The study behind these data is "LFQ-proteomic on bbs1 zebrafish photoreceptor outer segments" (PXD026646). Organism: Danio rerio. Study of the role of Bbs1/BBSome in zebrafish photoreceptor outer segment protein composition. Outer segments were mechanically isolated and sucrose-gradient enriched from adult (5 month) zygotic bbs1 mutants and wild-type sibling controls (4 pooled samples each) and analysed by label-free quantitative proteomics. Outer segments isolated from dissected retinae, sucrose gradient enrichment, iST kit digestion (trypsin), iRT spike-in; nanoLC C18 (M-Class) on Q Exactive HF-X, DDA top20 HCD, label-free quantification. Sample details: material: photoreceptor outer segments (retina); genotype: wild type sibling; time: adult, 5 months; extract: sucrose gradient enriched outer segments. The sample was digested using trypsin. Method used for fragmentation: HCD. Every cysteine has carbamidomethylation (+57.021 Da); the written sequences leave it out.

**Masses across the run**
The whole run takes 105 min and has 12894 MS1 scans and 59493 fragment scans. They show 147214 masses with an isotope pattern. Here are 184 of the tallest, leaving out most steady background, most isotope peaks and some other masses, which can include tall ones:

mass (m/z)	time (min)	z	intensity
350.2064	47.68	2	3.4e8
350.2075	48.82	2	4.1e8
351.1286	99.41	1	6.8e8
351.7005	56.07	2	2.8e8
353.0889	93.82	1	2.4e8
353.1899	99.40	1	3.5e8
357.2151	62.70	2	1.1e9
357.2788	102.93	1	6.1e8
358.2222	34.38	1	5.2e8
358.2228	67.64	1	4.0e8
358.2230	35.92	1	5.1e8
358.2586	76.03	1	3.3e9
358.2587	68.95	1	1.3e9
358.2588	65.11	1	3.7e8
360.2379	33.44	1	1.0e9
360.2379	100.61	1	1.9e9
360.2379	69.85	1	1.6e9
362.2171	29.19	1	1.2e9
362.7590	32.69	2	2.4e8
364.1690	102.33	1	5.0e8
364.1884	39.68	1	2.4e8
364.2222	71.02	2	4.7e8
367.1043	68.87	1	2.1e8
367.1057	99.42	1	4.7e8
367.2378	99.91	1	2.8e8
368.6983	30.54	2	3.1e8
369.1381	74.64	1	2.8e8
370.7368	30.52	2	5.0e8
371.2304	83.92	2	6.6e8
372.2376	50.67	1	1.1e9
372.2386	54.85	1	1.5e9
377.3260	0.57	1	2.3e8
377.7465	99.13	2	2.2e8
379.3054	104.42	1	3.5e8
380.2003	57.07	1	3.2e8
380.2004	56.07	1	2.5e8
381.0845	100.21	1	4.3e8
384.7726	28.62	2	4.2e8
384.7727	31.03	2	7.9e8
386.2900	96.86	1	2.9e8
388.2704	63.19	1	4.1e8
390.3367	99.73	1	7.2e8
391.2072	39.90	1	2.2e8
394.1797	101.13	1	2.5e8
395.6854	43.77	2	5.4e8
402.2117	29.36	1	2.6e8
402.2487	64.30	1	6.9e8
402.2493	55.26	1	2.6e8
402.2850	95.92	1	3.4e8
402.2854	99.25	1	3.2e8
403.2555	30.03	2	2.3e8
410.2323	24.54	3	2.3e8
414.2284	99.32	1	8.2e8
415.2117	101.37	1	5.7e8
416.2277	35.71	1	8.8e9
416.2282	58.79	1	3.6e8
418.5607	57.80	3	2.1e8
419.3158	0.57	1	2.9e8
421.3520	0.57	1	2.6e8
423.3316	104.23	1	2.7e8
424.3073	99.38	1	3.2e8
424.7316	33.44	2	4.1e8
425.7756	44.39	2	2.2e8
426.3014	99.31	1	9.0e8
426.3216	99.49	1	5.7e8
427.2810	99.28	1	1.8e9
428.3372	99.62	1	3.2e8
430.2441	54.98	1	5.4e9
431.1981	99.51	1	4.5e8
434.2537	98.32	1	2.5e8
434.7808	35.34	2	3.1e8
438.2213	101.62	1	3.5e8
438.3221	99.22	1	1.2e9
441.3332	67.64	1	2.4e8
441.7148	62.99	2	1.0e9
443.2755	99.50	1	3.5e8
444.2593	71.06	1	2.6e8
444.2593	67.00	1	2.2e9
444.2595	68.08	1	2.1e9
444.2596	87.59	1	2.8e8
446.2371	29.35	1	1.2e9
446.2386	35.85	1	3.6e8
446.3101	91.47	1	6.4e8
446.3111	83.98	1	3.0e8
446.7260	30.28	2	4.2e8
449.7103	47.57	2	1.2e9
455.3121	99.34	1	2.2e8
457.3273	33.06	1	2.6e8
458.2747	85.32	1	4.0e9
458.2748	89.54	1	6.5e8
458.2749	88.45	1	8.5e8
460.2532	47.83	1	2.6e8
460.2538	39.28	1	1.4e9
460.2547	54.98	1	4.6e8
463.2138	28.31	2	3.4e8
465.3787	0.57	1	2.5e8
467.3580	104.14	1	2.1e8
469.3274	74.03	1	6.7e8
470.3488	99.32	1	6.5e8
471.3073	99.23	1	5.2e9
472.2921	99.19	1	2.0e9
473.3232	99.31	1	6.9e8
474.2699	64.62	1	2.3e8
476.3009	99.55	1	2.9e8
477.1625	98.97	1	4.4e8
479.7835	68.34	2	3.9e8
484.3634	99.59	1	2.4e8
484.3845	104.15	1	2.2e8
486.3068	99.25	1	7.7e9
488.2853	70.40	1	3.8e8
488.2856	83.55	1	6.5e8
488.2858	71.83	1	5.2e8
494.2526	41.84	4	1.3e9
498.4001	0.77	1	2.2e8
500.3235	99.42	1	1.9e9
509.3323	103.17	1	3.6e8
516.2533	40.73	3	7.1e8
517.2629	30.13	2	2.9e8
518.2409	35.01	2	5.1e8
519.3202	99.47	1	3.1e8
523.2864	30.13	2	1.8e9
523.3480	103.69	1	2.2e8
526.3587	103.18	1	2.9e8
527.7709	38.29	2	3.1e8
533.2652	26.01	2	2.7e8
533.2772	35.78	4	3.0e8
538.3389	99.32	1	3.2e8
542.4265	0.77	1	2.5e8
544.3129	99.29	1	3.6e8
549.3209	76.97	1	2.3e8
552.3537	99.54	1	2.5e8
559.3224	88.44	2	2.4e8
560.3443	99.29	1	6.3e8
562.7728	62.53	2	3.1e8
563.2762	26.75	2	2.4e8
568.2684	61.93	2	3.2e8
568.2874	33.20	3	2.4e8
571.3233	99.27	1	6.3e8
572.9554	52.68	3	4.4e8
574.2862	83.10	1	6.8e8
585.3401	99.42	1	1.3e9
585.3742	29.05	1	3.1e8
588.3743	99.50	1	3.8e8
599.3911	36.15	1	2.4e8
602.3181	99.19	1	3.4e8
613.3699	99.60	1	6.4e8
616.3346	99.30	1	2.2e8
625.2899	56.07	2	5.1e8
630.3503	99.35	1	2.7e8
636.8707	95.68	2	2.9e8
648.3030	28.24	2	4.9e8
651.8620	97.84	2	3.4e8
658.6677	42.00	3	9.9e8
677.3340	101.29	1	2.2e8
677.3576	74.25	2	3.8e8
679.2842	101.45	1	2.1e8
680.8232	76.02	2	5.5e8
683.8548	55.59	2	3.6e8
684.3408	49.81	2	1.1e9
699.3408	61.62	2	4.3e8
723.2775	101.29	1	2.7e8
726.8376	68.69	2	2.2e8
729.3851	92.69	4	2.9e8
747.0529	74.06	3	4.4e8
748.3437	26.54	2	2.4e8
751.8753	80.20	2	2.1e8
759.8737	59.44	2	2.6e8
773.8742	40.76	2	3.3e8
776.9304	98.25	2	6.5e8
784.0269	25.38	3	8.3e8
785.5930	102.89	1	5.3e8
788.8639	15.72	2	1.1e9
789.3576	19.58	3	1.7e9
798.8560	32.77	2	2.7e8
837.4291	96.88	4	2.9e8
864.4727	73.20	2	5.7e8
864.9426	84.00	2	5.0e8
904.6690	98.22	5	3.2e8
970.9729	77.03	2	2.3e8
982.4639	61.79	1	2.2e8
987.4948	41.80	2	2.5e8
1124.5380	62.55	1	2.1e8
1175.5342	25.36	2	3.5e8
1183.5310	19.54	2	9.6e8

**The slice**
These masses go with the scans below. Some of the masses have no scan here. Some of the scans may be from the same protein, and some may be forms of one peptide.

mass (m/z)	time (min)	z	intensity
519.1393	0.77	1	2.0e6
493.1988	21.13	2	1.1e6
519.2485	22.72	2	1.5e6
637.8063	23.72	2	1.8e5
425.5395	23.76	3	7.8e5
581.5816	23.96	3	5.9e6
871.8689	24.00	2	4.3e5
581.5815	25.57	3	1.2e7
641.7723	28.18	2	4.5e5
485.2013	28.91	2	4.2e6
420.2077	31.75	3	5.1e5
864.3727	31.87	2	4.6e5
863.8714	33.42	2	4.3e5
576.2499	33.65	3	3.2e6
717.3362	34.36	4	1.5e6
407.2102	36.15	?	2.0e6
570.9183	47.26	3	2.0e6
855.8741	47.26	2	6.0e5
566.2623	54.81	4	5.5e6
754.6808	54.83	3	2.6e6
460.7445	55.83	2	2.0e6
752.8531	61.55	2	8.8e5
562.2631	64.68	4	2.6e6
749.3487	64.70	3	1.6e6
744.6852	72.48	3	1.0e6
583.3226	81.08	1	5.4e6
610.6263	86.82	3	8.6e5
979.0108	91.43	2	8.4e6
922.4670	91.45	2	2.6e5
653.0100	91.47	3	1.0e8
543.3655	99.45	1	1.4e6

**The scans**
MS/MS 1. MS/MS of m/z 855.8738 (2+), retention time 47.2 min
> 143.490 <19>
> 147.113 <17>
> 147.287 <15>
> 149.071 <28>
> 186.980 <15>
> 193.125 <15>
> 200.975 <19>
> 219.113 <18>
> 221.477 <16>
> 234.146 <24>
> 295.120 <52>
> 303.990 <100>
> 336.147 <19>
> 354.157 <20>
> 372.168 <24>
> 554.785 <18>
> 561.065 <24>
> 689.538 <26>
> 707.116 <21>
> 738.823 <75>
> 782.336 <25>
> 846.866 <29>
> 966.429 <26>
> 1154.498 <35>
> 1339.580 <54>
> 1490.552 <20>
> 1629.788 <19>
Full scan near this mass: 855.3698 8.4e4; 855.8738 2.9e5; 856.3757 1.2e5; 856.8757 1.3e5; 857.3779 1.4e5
Assigned peaks: 147.113 y1+, 234.146 y2+, 966.429 y8+, 1154.498 y10+, 1339.580 y12+, 738.823 y13++, 782.336 y14++, 372.168 b3+, 354.157 b3-H2O+, 846.866 parent-H2O++
Plausible peptides:
1. FSHGQGMMQMNDLSK 99%

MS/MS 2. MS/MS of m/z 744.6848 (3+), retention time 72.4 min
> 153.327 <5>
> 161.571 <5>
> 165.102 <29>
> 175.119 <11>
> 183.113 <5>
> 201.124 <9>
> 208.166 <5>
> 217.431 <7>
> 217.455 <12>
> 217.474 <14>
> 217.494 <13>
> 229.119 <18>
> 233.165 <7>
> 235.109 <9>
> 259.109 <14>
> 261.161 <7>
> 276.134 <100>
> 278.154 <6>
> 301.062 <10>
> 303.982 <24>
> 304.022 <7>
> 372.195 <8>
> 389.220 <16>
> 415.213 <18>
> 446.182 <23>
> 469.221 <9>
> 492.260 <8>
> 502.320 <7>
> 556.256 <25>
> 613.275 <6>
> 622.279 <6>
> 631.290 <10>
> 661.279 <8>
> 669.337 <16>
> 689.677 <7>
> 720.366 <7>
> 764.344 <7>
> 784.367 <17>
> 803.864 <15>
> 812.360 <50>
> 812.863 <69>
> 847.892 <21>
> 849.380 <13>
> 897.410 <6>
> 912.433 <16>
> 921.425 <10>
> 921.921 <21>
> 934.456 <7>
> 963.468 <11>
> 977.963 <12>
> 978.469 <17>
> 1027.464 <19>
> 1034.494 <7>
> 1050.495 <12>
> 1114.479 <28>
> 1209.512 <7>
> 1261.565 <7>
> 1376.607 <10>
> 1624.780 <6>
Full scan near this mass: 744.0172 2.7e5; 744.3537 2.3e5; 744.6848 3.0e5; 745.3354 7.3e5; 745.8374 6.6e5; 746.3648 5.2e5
Assigned peaks: 278.154 y2+, 415.213 y3+, 661.279 y5+, 897.410 y7+, 812.360 y13++, 847.892 y14++, 921.425 y15++, 977.963 y16++, 276.134 b2+, 389.220 b3+, 803.864 y13-NH3++, 259.109 b2-NH3+, 372.195 b3-NH3+, 812.863 y13++ isotope, 921.921 y15++ isotope, 978.469 y16++ isotope
Plausible peptides:
1. FQIFAPNQQQMHVMDHMK selected as M+2 90%

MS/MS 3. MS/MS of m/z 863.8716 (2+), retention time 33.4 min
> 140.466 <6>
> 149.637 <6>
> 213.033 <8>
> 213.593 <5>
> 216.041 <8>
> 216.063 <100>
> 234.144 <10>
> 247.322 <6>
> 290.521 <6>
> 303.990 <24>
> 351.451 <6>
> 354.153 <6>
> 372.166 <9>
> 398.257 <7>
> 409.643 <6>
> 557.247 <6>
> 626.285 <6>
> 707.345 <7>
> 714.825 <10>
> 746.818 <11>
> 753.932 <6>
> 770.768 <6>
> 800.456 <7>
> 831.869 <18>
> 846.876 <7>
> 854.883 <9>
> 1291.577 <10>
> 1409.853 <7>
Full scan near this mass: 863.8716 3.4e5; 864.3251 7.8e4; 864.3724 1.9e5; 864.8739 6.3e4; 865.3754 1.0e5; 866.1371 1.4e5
Assigned peaks: 234.144 y2+, 707.345 y6+, 746.818 y13++, 372.166 b3+, 557.247 b5+, 1291.577 y12-CH4SO+, 714.825 y13-CH4SO++, 354.153 b3-H2O+, 831.869 parent-CH4SO++
Plausible peptides:
1. FSHGQGM(+15.99)MQMNDLSK 45%
2. FSHGQGMM(+15.99)QMNDLSK 35%
3. FSHGQGMMQM(+15.99)NDLSK 10%
Localization is not certain.

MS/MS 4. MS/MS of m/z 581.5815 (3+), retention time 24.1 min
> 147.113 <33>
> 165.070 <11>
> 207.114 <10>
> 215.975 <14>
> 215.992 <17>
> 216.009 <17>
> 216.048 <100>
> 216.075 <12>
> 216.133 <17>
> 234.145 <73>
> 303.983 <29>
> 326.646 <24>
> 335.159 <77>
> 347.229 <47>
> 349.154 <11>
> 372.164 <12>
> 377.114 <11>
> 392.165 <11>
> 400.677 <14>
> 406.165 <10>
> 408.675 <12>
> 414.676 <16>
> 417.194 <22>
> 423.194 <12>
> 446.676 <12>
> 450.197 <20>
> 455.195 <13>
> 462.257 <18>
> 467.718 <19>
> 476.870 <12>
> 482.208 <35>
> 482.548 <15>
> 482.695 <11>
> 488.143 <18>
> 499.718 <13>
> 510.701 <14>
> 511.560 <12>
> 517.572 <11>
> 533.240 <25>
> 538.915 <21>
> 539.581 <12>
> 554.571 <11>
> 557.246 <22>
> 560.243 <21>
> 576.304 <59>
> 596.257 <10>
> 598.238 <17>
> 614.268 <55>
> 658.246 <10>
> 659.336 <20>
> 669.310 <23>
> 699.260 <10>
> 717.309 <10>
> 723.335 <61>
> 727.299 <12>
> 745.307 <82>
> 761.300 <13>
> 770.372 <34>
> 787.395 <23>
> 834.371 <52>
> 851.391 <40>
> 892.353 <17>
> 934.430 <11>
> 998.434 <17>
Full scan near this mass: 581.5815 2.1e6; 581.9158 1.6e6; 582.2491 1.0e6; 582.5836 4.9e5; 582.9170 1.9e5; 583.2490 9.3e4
Compared with scan 1, the neutral mass is about 31.99 Da heavier. Recurring here: that scan's b3+, y1+ and y2+. Moved by the same mass: scan 1's y8+ to 998.434.
Assigned peaks: 147.113 y1+, 234.145 y2+, 347.229 y3+, 462.257 y4+, 576.304 y5+, 723.335 y6+, 851.391 y7+, 998.434 y8+, 499.718 y8++, 372.164 b3+, 557.246 b5+, 614.268 b6+, 745.307 b7+, 892.353 b8+, 446.676 b8++, 510.701 b9++, 216.133 y2-H2O+, 659.336 y6-CH4SO+, 787.395 y7-CH4SO+, 834.371 y7-NH3+, 417.194 y7-H2O++, 934.430 y8-CH4SO+, 467.718 y8-CH4SO++, 596.257 b6-H2O+, 727.299 b7-H2O+, 207.114 a2+, 717.309 a7+, 377.114 internal M(+15.99)ND
Plausible peptides:
1. FSHGQGMM(+15.99)QM(+15.99)NDLSK 99%

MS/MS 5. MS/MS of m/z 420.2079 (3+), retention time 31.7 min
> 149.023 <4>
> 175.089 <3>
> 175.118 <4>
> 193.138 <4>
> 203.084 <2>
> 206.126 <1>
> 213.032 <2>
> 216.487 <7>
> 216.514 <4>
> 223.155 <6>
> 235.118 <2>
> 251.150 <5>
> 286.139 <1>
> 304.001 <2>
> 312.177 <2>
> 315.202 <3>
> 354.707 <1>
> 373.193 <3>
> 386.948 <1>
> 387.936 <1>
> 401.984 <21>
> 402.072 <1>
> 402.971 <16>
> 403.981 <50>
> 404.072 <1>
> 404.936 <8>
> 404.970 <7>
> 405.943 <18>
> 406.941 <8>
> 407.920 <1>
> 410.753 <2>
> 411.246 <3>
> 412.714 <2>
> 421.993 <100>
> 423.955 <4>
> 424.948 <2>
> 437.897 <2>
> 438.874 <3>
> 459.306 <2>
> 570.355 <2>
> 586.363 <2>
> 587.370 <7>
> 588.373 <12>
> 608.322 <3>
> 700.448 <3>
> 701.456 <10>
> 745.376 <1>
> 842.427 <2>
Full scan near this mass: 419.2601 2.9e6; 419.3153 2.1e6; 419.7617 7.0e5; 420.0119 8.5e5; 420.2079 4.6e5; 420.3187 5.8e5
Assigned peaks: 608.322 y6+, 745.376 y7+, 373.193 y7++, 842.427 y8+, 203.084 b2+, 412.714 y8-H2O++, 175.089 a2+
Plausible peptides:
1. MAVDPHSLSSSK 90%

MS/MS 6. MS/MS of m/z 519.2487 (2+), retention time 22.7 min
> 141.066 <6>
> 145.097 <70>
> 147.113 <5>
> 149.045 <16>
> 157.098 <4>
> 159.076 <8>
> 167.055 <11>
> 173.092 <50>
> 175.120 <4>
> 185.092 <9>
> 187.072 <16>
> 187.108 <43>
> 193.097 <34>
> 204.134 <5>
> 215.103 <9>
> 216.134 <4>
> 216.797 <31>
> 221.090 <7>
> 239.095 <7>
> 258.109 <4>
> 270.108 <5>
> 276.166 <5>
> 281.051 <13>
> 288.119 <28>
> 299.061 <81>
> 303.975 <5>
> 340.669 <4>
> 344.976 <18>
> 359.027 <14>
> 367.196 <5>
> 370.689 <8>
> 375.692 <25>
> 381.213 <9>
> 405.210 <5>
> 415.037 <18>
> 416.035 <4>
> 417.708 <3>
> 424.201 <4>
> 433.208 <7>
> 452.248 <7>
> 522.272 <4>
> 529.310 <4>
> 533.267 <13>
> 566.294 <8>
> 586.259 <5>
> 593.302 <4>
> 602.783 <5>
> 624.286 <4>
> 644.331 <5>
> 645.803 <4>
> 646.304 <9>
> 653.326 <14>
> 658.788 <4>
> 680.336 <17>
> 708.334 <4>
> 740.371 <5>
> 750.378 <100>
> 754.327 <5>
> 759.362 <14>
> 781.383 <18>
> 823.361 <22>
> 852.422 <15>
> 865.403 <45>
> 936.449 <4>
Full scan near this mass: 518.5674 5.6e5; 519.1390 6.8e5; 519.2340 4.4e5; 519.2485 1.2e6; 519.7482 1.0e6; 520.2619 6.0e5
Assigned peaks: 147.113 y1+, 381.213 y3+, 452.248 y4+, 566.294 y5+, 653.326 y6+, 750.378 y7+, 375.692 y7++, 865.403 y8+, 433.208 y8++, 936.449 y9+, 173.092 b2+, 288.119 b3+, 424.201 y8-H2O++, 270.108 b3-H2O+, 145.097 a2+, 141.066 internal AS-H2O, 157.098 internal PS-CO, 159.076 internal AS, 185.092 internal PS
Plausible peptides:
1. TADPSNASFK 99%
Apparently also in the isolation window: GEATFQETR (2+, m/z 519.75): 175.120 y1+, 187.072 b2+, 258.109 b3+, 276.166 y2+, 405.210 y3+, 533.267 y4+, 680.336 y5+, 781.383 y6+, 852.422 y7+

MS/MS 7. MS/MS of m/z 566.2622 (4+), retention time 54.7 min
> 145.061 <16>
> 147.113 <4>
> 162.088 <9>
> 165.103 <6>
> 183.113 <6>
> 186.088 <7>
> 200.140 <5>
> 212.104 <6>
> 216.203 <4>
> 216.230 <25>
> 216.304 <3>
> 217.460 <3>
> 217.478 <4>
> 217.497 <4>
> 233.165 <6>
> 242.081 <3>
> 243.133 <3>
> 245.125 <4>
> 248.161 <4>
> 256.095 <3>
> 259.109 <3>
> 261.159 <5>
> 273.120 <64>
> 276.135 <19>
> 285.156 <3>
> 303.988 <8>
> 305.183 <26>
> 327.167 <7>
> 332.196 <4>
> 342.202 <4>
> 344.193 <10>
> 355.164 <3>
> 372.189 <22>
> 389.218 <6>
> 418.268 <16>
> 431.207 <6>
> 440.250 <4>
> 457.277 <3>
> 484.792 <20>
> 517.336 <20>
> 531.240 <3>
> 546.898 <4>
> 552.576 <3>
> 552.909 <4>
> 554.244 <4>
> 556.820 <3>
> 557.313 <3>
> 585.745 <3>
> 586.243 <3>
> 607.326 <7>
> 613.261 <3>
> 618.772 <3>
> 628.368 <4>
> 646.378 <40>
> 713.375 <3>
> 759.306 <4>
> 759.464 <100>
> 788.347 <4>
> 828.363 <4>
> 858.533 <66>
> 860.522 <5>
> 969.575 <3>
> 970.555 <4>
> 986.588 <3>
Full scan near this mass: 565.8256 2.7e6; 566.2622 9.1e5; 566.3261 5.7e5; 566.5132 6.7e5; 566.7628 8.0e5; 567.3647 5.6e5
Assigned peaks: 147.113 y1+, 431.207 y3+, 828.363 y13++, 552.576 y13+++, 276.135 b2+, 389.218 b3+, 607.326 b5+, 585.745 y9-H2O++, 586.243 y9-NH3++, 259.109 b2-NH3+, 372.189 b3-NH3+, 552.909 y13+++ isotope
Plausible peptides:
1. FQIFAPNQQQM(+15.99)HVMDHM(+15.99)K 45%
2. FQIFAPNQQQMHVM(+15.99)DHM(+15.99)K 40%
Localization is not certain.
Apparently also in the isolation window: SGQVLEVIGTK (2+, m/z 565.83): 145.061 b2+, 248.161 y2+, 273.120 b3+, 305.183 y3+, 418.268 y4+, 517.336 y5+, 646.378 y6+, 759.464 y7+, 858.533 y8+, 986.588 y9+

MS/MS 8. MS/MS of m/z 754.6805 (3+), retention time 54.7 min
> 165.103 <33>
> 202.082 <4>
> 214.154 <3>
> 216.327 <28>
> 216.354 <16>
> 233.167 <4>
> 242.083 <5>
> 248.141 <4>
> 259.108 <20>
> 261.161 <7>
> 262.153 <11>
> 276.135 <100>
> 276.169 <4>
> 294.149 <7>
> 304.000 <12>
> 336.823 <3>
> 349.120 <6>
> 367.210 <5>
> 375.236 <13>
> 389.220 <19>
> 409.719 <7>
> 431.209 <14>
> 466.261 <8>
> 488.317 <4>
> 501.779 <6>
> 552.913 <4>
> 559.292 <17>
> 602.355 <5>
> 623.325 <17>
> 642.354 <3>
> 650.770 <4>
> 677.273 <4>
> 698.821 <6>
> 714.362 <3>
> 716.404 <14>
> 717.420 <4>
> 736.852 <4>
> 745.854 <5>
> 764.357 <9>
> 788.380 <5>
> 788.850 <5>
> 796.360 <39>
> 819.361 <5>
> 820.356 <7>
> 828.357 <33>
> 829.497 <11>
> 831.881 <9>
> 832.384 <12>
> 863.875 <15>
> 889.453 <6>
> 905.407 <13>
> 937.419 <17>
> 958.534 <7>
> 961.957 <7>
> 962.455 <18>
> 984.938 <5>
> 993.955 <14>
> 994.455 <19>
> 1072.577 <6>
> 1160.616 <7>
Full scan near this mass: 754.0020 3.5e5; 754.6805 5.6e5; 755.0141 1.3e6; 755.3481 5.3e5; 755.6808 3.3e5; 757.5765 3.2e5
Assigned peaks: 294.149 y2+, 431.209 y3+, 677.273 y5+, 828.357 y13++, 863.875 y14++, 937.419 y15++, 993.955 y16++, 276.135 b2+, 389.220 b3+, 984.938 b16++, 367.210 y3-CH4SO+, 796.360 y13-CH4SO++, 819.361 y13-H2O++, 831.881 y14-CH4SO++, 961.957 y16-CH4SO++, 259.108 b2-NH3+, 248.141 a2+, 832.384 y14-CH4SO++ isotope, 994.455 y16++ isotope
Plausible peptides:
1. FQIFAPNQQQM(+15.99)HVMDHM(+15.99)K 90%
Apparently also in the isolation window: SGGM(+15.99)SNELNNIISR (2+, m/z 754.36): 202.082 b3+, 262.153 y2+, 349.120 b4+, 375.236 y3+, 488.317 y4+, 716.404 y6+, 829.497 y7+, 958.534 y8+, 1072.577 y9+

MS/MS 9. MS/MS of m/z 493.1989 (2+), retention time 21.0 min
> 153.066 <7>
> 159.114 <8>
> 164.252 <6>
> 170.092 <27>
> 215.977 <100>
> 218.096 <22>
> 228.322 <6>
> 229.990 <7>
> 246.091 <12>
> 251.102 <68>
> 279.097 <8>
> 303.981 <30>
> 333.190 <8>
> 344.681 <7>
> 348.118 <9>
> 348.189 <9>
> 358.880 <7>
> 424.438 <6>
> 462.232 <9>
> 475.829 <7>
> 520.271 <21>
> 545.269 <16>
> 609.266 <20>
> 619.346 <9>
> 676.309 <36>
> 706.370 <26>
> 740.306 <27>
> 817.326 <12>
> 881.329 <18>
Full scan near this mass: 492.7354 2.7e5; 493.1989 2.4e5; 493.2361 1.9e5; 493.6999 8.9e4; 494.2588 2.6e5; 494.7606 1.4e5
Assigned peaks: 333.190 y3+, 462.232 y4+, 609.266 y5+, 740.306 y6+, 246.091 b2+, 545.269 y5-CH4SO+, 676.309 y6-CH4SO+, 218.096 a2+
Plausible peptides:
1. NMMM(+15.99)ESAR 98%
Apparently also in the isolation window: DYSVTANSK (2+, m/z 492.74): 279.097 b2+, 348.189 y3+, 520.271 y5+, 619.346 y6+, 706.370 y7+

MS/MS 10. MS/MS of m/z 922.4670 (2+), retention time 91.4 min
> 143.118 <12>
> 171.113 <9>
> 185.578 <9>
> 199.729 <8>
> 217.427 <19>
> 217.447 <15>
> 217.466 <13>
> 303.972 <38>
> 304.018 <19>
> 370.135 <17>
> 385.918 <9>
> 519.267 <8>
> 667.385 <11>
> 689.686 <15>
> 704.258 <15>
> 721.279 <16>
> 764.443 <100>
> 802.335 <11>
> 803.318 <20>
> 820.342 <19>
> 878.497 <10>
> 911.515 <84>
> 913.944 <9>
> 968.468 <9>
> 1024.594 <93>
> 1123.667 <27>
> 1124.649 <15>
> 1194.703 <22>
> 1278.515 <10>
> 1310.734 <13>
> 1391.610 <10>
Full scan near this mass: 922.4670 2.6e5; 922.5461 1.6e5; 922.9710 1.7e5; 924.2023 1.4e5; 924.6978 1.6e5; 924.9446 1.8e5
Assigned peaks: 667.385 y7+, 764.443 y8+, 911.515 y9+, 1024.594 y10+, 1123.667 y11+, 1194.703 y12+, 721.279 b7+, 820.342 b8+, 370.135 b4-H2O+, 704.258 b7-NH3+, 802.335 b8-H2O+, 803.318 b8-NH3+, 913.944 parent-NH3++, 143.118 internal AV-CO, 171.113 internal AV, 519.267 internal PGGHGI
Plausible peptides:
1. DANSFDAVIFPGGHGIVK 90%

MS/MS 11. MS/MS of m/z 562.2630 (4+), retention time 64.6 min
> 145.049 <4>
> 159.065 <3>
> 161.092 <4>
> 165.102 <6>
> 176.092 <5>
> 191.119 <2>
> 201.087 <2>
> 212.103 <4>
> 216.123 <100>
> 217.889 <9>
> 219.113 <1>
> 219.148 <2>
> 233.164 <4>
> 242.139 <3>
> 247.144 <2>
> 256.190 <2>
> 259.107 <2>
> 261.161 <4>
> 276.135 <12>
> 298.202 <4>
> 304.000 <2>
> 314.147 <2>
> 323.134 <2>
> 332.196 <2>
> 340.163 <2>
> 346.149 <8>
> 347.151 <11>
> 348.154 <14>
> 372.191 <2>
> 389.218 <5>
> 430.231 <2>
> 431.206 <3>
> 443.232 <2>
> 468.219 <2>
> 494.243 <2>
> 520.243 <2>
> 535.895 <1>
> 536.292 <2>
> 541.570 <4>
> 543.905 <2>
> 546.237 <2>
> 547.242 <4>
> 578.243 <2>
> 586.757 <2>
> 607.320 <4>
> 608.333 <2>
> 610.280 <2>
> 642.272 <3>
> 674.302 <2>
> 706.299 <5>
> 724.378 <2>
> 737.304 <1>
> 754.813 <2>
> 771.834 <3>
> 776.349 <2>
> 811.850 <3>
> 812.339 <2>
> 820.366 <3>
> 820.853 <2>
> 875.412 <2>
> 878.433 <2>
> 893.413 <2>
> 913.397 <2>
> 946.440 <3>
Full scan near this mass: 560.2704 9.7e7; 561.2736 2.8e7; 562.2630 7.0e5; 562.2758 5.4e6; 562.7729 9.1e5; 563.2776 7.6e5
Compared with scan 8, the neutral mass is about 16.00 Da lighter. The peaks in common include that scan's b2+, b3+ and y3+. Moved by the same mass, divided by the ion's charge: that scan's y13++ to 820.366.
Assigned peaks: 431.206 y3+, 546.237 y4+, 776.349 y6+, 913.397 y7+, 586.757 y9++, 771.834 y12++, 820.366 y13++, 547.242 y13+++, 276.135 b2+, 389.218 b3+, 536.292 b4+, 607.320 b5+, 578.243 y9-NH3++, 642.272 y10-NH3++, 706.299 y11-NH3++, 811.850 y13-NH3++, 259.107 b2-NH3+, 372.191 b3-NH3+
Plausible peptides:
1. FQIFAPNQQQMHVMDHM(+15.99)K 98%

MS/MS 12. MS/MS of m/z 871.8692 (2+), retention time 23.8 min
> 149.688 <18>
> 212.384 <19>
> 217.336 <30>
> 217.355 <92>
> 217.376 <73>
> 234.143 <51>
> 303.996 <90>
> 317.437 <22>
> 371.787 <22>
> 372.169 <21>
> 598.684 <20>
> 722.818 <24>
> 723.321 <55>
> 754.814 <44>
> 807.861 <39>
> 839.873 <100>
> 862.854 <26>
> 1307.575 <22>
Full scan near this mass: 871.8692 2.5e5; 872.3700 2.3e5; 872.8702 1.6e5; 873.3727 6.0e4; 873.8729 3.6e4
Assigned peaks: 234.143 y2+, 754.814 y13++, 372.169 b3+, 1307.575 y12-CH4SO+, 722.818 y13-CH4SO++, 839.873 parent-CH4SO++, 862.854 parent-H2O++
Plausible peptides:
1. FSHGQGM(+15.99)M(+15.99)QMNDLSK 20%
2. FSHGQGM(+15.99)MQM(+15.99)NDLSK 20%
3. FSHGQGMM(+15.99)QM(+15.99)NDLSK 15%
Localization is not certain.

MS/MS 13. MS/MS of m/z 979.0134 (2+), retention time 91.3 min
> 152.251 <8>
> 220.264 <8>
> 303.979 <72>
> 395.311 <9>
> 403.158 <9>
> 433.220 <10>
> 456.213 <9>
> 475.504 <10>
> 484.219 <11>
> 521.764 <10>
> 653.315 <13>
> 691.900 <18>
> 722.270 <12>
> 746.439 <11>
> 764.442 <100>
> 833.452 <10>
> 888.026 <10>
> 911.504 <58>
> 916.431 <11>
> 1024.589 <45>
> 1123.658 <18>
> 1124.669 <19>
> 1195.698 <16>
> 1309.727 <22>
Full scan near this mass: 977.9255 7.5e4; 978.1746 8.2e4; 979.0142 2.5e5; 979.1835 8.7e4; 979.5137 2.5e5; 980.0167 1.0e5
Compared with scan 10, the neutral mass is about 113.09 Da heavier. Recurring here: that scan's y8+, y9+, y10+ and y11+.
Assigned peaks: 764.442 y8+, 911.504 y9+, 1024.589 y10+, 1123.658 y11+, 1309.727 y13+, 1124.669 y11+ isotope
Plausible peptides:
1. LDANSFDAVIFPGGHGIVK 90%

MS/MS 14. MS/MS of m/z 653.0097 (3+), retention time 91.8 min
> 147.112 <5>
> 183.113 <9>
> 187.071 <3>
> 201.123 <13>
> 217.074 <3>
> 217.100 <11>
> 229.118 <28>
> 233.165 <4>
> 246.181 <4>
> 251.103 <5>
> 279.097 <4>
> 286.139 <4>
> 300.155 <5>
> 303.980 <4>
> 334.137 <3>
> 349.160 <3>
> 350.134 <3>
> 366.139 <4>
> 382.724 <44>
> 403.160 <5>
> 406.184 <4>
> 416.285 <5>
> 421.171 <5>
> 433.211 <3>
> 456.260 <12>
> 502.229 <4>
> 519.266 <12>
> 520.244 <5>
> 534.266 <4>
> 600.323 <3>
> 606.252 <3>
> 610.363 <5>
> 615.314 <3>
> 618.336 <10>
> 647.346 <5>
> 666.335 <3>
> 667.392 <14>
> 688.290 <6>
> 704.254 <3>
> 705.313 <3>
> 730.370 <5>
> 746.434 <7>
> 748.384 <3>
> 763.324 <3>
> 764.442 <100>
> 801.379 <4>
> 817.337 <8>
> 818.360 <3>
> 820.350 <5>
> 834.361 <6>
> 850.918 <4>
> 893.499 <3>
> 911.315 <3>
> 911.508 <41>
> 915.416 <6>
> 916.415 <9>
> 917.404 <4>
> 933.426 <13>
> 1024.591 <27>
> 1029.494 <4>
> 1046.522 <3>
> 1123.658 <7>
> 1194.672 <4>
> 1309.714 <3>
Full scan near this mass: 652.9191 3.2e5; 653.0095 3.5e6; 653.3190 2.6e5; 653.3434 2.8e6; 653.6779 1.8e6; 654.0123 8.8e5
The same neutral mass as scan 13, at another charge. The peaks in common include that scan's y8+, y9+, y10+, y11+ and y13+.
Assigned peaks: 147.112 y1+, 246.181 y2+, 416.285 y4+, 610.363 y6+, 667.392 y7+, 764.442 y8+, 382.724 y8++, 911.508 y9+, 456.260 y9++, 1024.591 y10+, 1123.658 y11+, 1309.714 y13+, 615.314 y18+++, 229.118 b2+, 300.155 b3+, 763.324 b7+, 834.361 b8+, 933.426 b9+, 1046.522 b10+, 817.337 b8-NH3+, 915.416 b9-H2O+, 916.415 b9-NH3+, 1029.494 b10-NH3+, 201.123 a2+, 187.071 internal DA, 286.139 internal DAV, 334.137 internal FDA, 349.160 internal PGGH, 350.134 internal SFD, 406.184 internal PGGHG, 421.171 internal SFDA, 519.266 internal PGGHGI
Plausible peptides:
1. LDANSFDAVIFPGGHGIVK 99%

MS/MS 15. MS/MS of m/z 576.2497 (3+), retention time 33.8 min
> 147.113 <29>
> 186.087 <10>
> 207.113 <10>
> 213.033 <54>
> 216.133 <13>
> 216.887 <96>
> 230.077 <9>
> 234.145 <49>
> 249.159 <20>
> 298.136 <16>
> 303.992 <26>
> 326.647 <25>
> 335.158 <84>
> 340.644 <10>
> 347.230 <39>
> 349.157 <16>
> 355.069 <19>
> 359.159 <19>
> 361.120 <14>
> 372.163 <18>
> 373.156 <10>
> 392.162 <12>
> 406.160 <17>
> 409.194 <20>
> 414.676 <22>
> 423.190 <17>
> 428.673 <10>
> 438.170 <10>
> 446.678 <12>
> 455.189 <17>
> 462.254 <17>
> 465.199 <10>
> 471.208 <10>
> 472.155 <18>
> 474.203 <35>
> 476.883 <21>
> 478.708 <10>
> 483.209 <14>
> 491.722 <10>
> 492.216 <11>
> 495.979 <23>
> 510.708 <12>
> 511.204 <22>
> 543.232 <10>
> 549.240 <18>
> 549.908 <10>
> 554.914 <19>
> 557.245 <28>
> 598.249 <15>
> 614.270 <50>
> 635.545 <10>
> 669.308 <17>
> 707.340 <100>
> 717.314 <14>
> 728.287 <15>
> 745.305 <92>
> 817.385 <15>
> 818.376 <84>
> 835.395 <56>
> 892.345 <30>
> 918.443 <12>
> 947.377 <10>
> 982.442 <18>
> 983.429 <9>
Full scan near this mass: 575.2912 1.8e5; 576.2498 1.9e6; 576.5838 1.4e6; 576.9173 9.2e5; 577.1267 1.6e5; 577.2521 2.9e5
Relative to scan 4, this peptide measures about 16.00 Da lighter. Recurring here: scan 4's b7+, b8+, b8++, b9++, y1+, y2+, y3+ and y4+. Shifted by that mass, divided by the ion's charge: that scan's y6+ to 707.340, y7+ to 835.395, y8+ to 982.442, y8++ to 491.722.
Assigned peaks: 147.113 y1+, 234.145 y2+, 347.230 y3+, 462.254 y4+, 707.340 y6+, 835.395 y7+, 982.442 y8+, 491.722 y8++, 372.163 b3+, 557.245 b5+, 614.270 b6+, 745.305 b7+, 373.156 b7++, 892.345 b8+, 446.678 b8++, 510.708 b9++, 216.133 y2-H2O+, 817.385 y7-H2O+, 818.376 y7-NH3+, 409.194 y7-H2O++, 483.209 y8-NH3++, 728.287 b7-NH3+, 438.170 b8-NH3++, 207.113 a2+, 717.314 a7+, 554.914 parent-CH4SO+++, 186.087 internal GQ, 230.077 internal ND, 361.120 internal MND, 474.203 internal MNDL
Plausible peptides:
1. FSHGQGMM(+15.99)QMNDLSK 99%

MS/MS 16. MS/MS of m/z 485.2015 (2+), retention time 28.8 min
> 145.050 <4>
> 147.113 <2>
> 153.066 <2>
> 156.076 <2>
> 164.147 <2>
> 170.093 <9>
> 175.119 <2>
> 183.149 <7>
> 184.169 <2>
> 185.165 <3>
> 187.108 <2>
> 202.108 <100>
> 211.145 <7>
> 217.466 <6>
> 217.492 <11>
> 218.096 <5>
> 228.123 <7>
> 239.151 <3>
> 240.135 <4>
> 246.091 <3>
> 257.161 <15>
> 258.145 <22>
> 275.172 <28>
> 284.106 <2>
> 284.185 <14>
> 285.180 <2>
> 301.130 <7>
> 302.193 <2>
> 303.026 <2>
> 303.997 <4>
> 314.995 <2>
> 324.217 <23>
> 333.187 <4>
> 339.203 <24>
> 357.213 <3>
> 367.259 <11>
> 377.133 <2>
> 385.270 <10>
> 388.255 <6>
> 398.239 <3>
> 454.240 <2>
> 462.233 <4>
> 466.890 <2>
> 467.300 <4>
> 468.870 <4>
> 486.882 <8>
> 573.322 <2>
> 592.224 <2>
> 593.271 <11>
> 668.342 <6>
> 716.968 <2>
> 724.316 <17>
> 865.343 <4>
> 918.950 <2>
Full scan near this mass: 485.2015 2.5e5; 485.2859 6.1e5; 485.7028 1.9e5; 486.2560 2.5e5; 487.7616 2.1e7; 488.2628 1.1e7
Compared with scan 9, this peptide measures about 15.99 Da lighter. The peaks in common include that scan's b2+, y3+ and y4+. Shifted by that mass: that scan's y5+ to 593.271, y6+ to 724.316.
Assigned peaks: 175.119 y1+, 333.187 y3+, 462.233 y4+, 593.271 y5+, 724.316 y6+, 246.091 b2+, 377.133 b3+, 218.096 a2+
Plausible peptides:
1. NMMMESAR 90%

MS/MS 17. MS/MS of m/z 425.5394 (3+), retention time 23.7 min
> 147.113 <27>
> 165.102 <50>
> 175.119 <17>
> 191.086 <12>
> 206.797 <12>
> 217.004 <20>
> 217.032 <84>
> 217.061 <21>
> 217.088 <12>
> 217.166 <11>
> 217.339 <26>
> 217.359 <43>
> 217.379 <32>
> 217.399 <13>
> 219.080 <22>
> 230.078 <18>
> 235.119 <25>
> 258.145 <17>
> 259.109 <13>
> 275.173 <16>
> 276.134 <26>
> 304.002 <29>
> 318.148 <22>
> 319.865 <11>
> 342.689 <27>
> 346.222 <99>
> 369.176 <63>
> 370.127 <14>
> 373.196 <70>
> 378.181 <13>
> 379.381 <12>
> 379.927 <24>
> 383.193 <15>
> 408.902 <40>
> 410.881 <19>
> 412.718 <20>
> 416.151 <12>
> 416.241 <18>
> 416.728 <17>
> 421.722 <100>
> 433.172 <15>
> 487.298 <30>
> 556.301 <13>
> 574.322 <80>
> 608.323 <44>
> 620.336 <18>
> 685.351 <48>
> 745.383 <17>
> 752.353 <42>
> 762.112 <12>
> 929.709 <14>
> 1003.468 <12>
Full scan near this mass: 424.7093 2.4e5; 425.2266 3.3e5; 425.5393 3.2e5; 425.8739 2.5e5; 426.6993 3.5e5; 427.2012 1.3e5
Compared with scan 5, the neutral mass is about 15.99 Da heavier. Shared peaks include scan 5's y6+, y7+ and y7++. Shifted by that mass: that scan's b2+ to 219.080.
Assigned peaks: 147.113 y1+, 608.323 y6+, 745.383 y7+, 373.196 y7++, 421.722 y8++, 219.080 b2+, 318.148 b3+, 433.172 b4+, 412.718 y8-H2O++, 369.176 b4-CH4SO+, 191.086 a2+, 383.193 internal AVDP
Plausible peptides:
1. M(+15.99)AVDPHSLSSSK 98%

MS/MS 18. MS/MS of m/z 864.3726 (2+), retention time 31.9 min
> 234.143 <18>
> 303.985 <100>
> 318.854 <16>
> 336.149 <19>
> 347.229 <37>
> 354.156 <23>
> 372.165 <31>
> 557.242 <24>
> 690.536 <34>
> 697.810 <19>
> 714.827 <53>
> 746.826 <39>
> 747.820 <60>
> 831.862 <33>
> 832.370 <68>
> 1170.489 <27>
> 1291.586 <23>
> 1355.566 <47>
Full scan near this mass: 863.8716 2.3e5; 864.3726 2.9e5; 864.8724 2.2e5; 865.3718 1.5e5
Assigned peaks: 234.143 y2+, 347.229 y3+, 1170.489 y10+, 1355.566 y12+, 372.165 b3+, 557.242 b5+, 354.156 b3-H2O+, 831.862 parent-CH4SO++, 832.370 parent-CH4SO++ isotope
Plausible peptides:
1. FSHGQGMM(+15.99)QMNDLSK selected as M+1 45%
2. FSHGQGM(+15.99)MQMNDLSK selected as M+1 25%
3. FSHGQGMMQM(+15.99)NDLSK selected as M+1 20%
Localization is not certain.

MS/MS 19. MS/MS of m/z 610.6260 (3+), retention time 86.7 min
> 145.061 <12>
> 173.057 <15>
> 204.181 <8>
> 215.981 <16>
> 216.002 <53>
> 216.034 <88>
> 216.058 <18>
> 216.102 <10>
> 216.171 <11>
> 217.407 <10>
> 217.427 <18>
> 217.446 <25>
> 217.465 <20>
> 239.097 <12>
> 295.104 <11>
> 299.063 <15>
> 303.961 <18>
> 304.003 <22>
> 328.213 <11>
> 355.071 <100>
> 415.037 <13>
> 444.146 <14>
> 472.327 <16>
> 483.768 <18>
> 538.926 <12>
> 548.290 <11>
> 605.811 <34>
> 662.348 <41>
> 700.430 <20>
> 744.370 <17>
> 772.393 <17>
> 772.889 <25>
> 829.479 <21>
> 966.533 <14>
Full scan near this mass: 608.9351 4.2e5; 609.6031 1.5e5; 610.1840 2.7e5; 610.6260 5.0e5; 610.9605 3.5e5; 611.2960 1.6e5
Assigned peaks: 472.327 y4+, 700.430 y6+, 829.479 y7+, 966.533 y8+, 483.768 y8++, 548.290 y9++, 605.811 y10++, 662.348 y11++, 772.393 y13++, 173.057 b2+, 145.061 a2+, 772.889 y13++ isotope
Plausible peptides:
1. DGNGYIDEHELDALLR 99%

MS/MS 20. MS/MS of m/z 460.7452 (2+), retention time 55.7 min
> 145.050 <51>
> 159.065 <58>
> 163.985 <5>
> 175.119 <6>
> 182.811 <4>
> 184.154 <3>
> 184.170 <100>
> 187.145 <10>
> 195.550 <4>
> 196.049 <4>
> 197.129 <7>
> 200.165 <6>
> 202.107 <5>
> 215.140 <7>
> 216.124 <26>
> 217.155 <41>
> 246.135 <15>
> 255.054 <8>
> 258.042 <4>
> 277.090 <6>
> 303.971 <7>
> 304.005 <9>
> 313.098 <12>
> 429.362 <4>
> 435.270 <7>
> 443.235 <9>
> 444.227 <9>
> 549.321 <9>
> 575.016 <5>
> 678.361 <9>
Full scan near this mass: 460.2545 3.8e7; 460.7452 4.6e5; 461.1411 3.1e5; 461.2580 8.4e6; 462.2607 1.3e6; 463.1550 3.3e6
Assigned peaks: 175.119 y1+, 435.270 y3+, 549.321 y4+, 678.361 y5+, 215.140 a2+
Plausible peptides:
1. ELENFIR 80%

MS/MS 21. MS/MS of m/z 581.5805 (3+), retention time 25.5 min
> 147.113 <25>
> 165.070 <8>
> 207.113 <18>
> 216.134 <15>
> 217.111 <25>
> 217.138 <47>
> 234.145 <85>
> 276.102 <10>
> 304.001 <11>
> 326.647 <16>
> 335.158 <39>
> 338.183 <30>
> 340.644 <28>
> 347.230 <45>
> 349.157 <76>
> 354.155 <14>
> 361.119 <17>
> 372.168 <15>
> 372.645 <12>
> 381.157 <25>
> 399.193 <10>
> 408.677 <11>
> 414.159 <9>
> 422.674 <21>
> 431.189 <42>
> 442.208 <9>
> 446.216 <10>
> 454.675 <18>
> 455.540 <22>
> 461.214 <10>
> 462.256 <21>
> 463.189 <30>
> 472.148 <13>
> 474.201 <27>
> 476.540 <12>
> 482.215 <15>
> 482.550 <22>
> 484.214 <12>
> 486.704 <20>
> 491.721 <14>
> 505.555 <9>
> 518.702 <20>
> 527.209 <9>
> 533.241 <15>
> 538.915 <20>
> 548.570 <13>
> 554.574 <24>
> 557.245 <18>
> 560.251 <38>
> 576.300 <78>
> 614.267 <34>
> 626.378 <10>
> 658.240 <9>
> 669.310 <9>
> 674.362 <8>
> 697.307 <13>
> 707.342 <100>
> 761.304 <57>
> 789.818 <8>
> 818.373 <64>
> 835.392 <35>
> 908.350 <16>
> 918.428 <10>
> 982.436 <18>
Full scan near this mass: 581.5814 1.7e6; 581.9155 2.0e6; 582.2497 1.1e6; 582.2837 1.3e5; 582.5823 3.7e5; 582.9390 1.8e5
The same precursor as scan 4. A modification may sit on another residue here, which would move the fragments between the two sites. The peaks in common include that scan's b3+, b5+, b6+, y1+, y2+, y3+, y4+ and y5+.
Assigned peaks: 147.113 y1+, 234.145 y2+, 347.230 y3+, 462.256 y4+, 576.300 y5+, 707.342 y6+, 835.392 y7+, 982.436 y8+, 491.721 y8++, 372.168 b3+, 557.245 b5+, 614.267 b6+, 761.304 b7+, 381.157 b7++, 454.675 b8++, 518.702 b9++, 216.134 y2-H2O+, 818.373 y7-NH3+, 354.155 b3-H2O+, 697.307 b7-CH4SO+, 372.645 b7-NH3++, 789.818 b14-H2O++, 207.113 a2+, 560.251 parent-CH4SO+++, 276.102 internal M(+15.99)Q, 361.119 internal MND, 474.201 internal MNDL
Plausible peptides:
1. FSHGQGM(+15.99)M(+15.99)QMNDLSK 99%

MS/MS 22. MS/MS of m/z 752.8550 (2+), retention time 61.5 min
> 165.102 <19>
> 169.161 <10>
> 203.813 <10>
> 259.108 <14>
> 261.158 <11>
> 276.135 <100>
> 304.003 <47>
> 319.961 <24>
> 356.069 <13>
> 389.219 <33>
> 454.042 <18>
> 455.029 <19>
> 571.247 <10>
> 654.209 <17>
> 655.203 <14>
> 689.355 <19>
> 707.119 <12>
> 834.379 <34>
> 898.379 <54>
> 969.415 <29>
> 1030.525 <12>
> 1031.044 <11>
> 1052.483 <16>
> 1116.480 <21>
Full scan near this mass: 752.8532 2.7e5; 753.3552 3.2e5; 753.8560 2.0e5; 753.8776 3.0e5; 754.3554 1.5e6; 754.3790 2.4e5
Assigned peaks: 898.379 y7+, 969.415 y8+, 1116.480 y9+, 276.135 b2+, 389.219 b3+, 834.379 y7-CH4SO+, 1052.483 y9-CH4SO+, 259.108 b2-NH3+, 261.158 internal IF
Plausible peptides:
1. FQIFAPNQQQM(+15.99)H 90%

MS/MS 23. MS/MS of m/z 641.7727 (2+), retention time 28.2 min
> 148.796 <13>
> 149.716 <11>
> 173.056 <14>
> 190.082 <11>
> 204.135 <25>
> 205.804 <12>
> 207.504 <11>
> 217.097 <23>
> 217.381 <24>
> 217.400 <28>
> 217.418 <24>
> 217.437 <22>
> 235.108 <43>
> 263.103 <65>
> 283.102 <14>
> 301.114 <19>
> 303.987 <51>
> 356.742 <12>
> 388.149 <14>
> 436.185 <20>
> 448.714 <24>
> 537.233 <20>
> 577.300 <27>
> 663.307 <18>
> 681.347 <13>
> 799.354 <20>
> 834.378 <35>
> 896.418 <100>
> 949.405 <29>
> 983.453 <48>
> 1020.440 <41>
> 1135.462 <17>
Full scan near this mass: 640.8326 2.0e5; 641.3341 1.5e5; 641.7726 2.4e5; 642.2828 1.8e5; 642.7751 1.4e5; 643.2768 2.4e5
Assigned peaks: 204.135 y2+, 663.307 y6+, 834.378 y8+, 949.405 y9+, 1020.440 y10+, 1135.462 y11+, 263.103 b2+, 235.108 a2+
Plausible peptides:
1. FDADGNGCIEGK 99%

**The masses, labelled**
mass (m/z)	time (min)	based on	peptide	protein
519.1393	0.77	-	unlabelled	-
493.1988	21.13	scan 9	NMMM(+15.99)ESAR	es1
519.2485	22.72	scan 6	TADPSNASFK	calb2b
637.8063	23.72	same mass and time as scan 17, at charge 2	M(+15.99)AVDPHSLSSSK	calb2b
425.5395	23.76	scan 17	M(+15.99)AVDPHSLSSSK	calb2b
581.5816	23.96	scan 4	FSHGQGMM(+15.99)QM(+15.99)NDLSK	es1
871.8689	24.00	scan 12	FSHGQGM(+15.99)M(+15.99)QMNDLSK (only a guess)	es1, if the peptide is right
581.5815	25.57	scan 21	FSHGQGM(+15.99)M(+15.99)QMNDLSK	es1
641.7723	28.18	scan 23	FDADGNGCIEGK	calb2b
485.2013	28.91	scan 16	NMMMESAR	es1
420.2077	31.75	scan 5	MAVDPHSLSSSK	calb2b
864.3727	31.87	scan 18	FSHGQGMM(+15.99)QMNDLSK selected as M+1 (site uncertain)	es1
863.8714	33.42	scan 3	FSHGQGM(+15.99)MQMNDLSK (site uncertain)	es1
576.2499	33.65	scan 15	FSHGQGMM(+15.99)QMNDLSK	es1
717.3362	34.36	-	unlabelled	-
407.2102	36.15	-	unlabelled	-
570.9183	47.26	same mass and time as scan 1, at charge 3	FSHGQGMMQMNDLSK	es1
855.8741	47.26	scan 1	FSHGQGMMQMNDLSK	es1
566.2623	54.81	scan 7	FQIFAPNQQQM(+15.99)HVMDHM(+15.99)K (site uncertain)	es1
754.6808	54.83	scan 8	FQIFAPNQQQM(+15.99)HVMDHM(+15.99)K	es1
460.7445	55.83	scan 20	ELENFIR (uncertain)	calb2b, if the peptide is right
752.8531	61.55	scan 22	FQIFAPNQQQM(+15.99)H	es1
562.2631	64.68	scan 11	FQIFAPNQQQMHVMDHM(+15.99)K	es1
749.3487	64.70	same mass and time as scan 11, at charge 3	FQIFAPNQQQMHVMDHM(+15.99)K	es1
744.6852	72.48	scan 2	FQIFAPNQQQMHVMDHMK selected as M+2	es1
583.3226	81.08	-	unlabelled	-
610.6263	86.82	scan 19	DGNGYIDEHELDALLR	calb2b
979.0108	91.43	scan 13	LDANSFDAVIFPGGHGIVK	es1
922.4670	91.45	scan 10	DANSFDAVIFPGGHGIVK	es1
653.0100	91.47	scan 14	LDANSFDAVIFPGGHGIVK	es1
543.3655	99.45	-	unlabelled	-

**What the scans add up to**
- Scans 1, 2, 3, 4, 7, 8, 9, 10, 11, 13, 14, 15, 16, 18, 21 and 22: 6 peptides of ES1 protein, mitochondrial (es1, Q90257). These scans cover residues 70-87 and 97-138 of its 270 residues. Scan 12 may belong here too.
- Scans 5, 6, 17, 19 and 23: 4 peptides of Calbindin 2, (Calretinin) (calb2b, Q6PC56). These scans cover residues 28-39, 54-63, 208-223 and 231-242 of its 269 residues. Scan 20 may belong here too.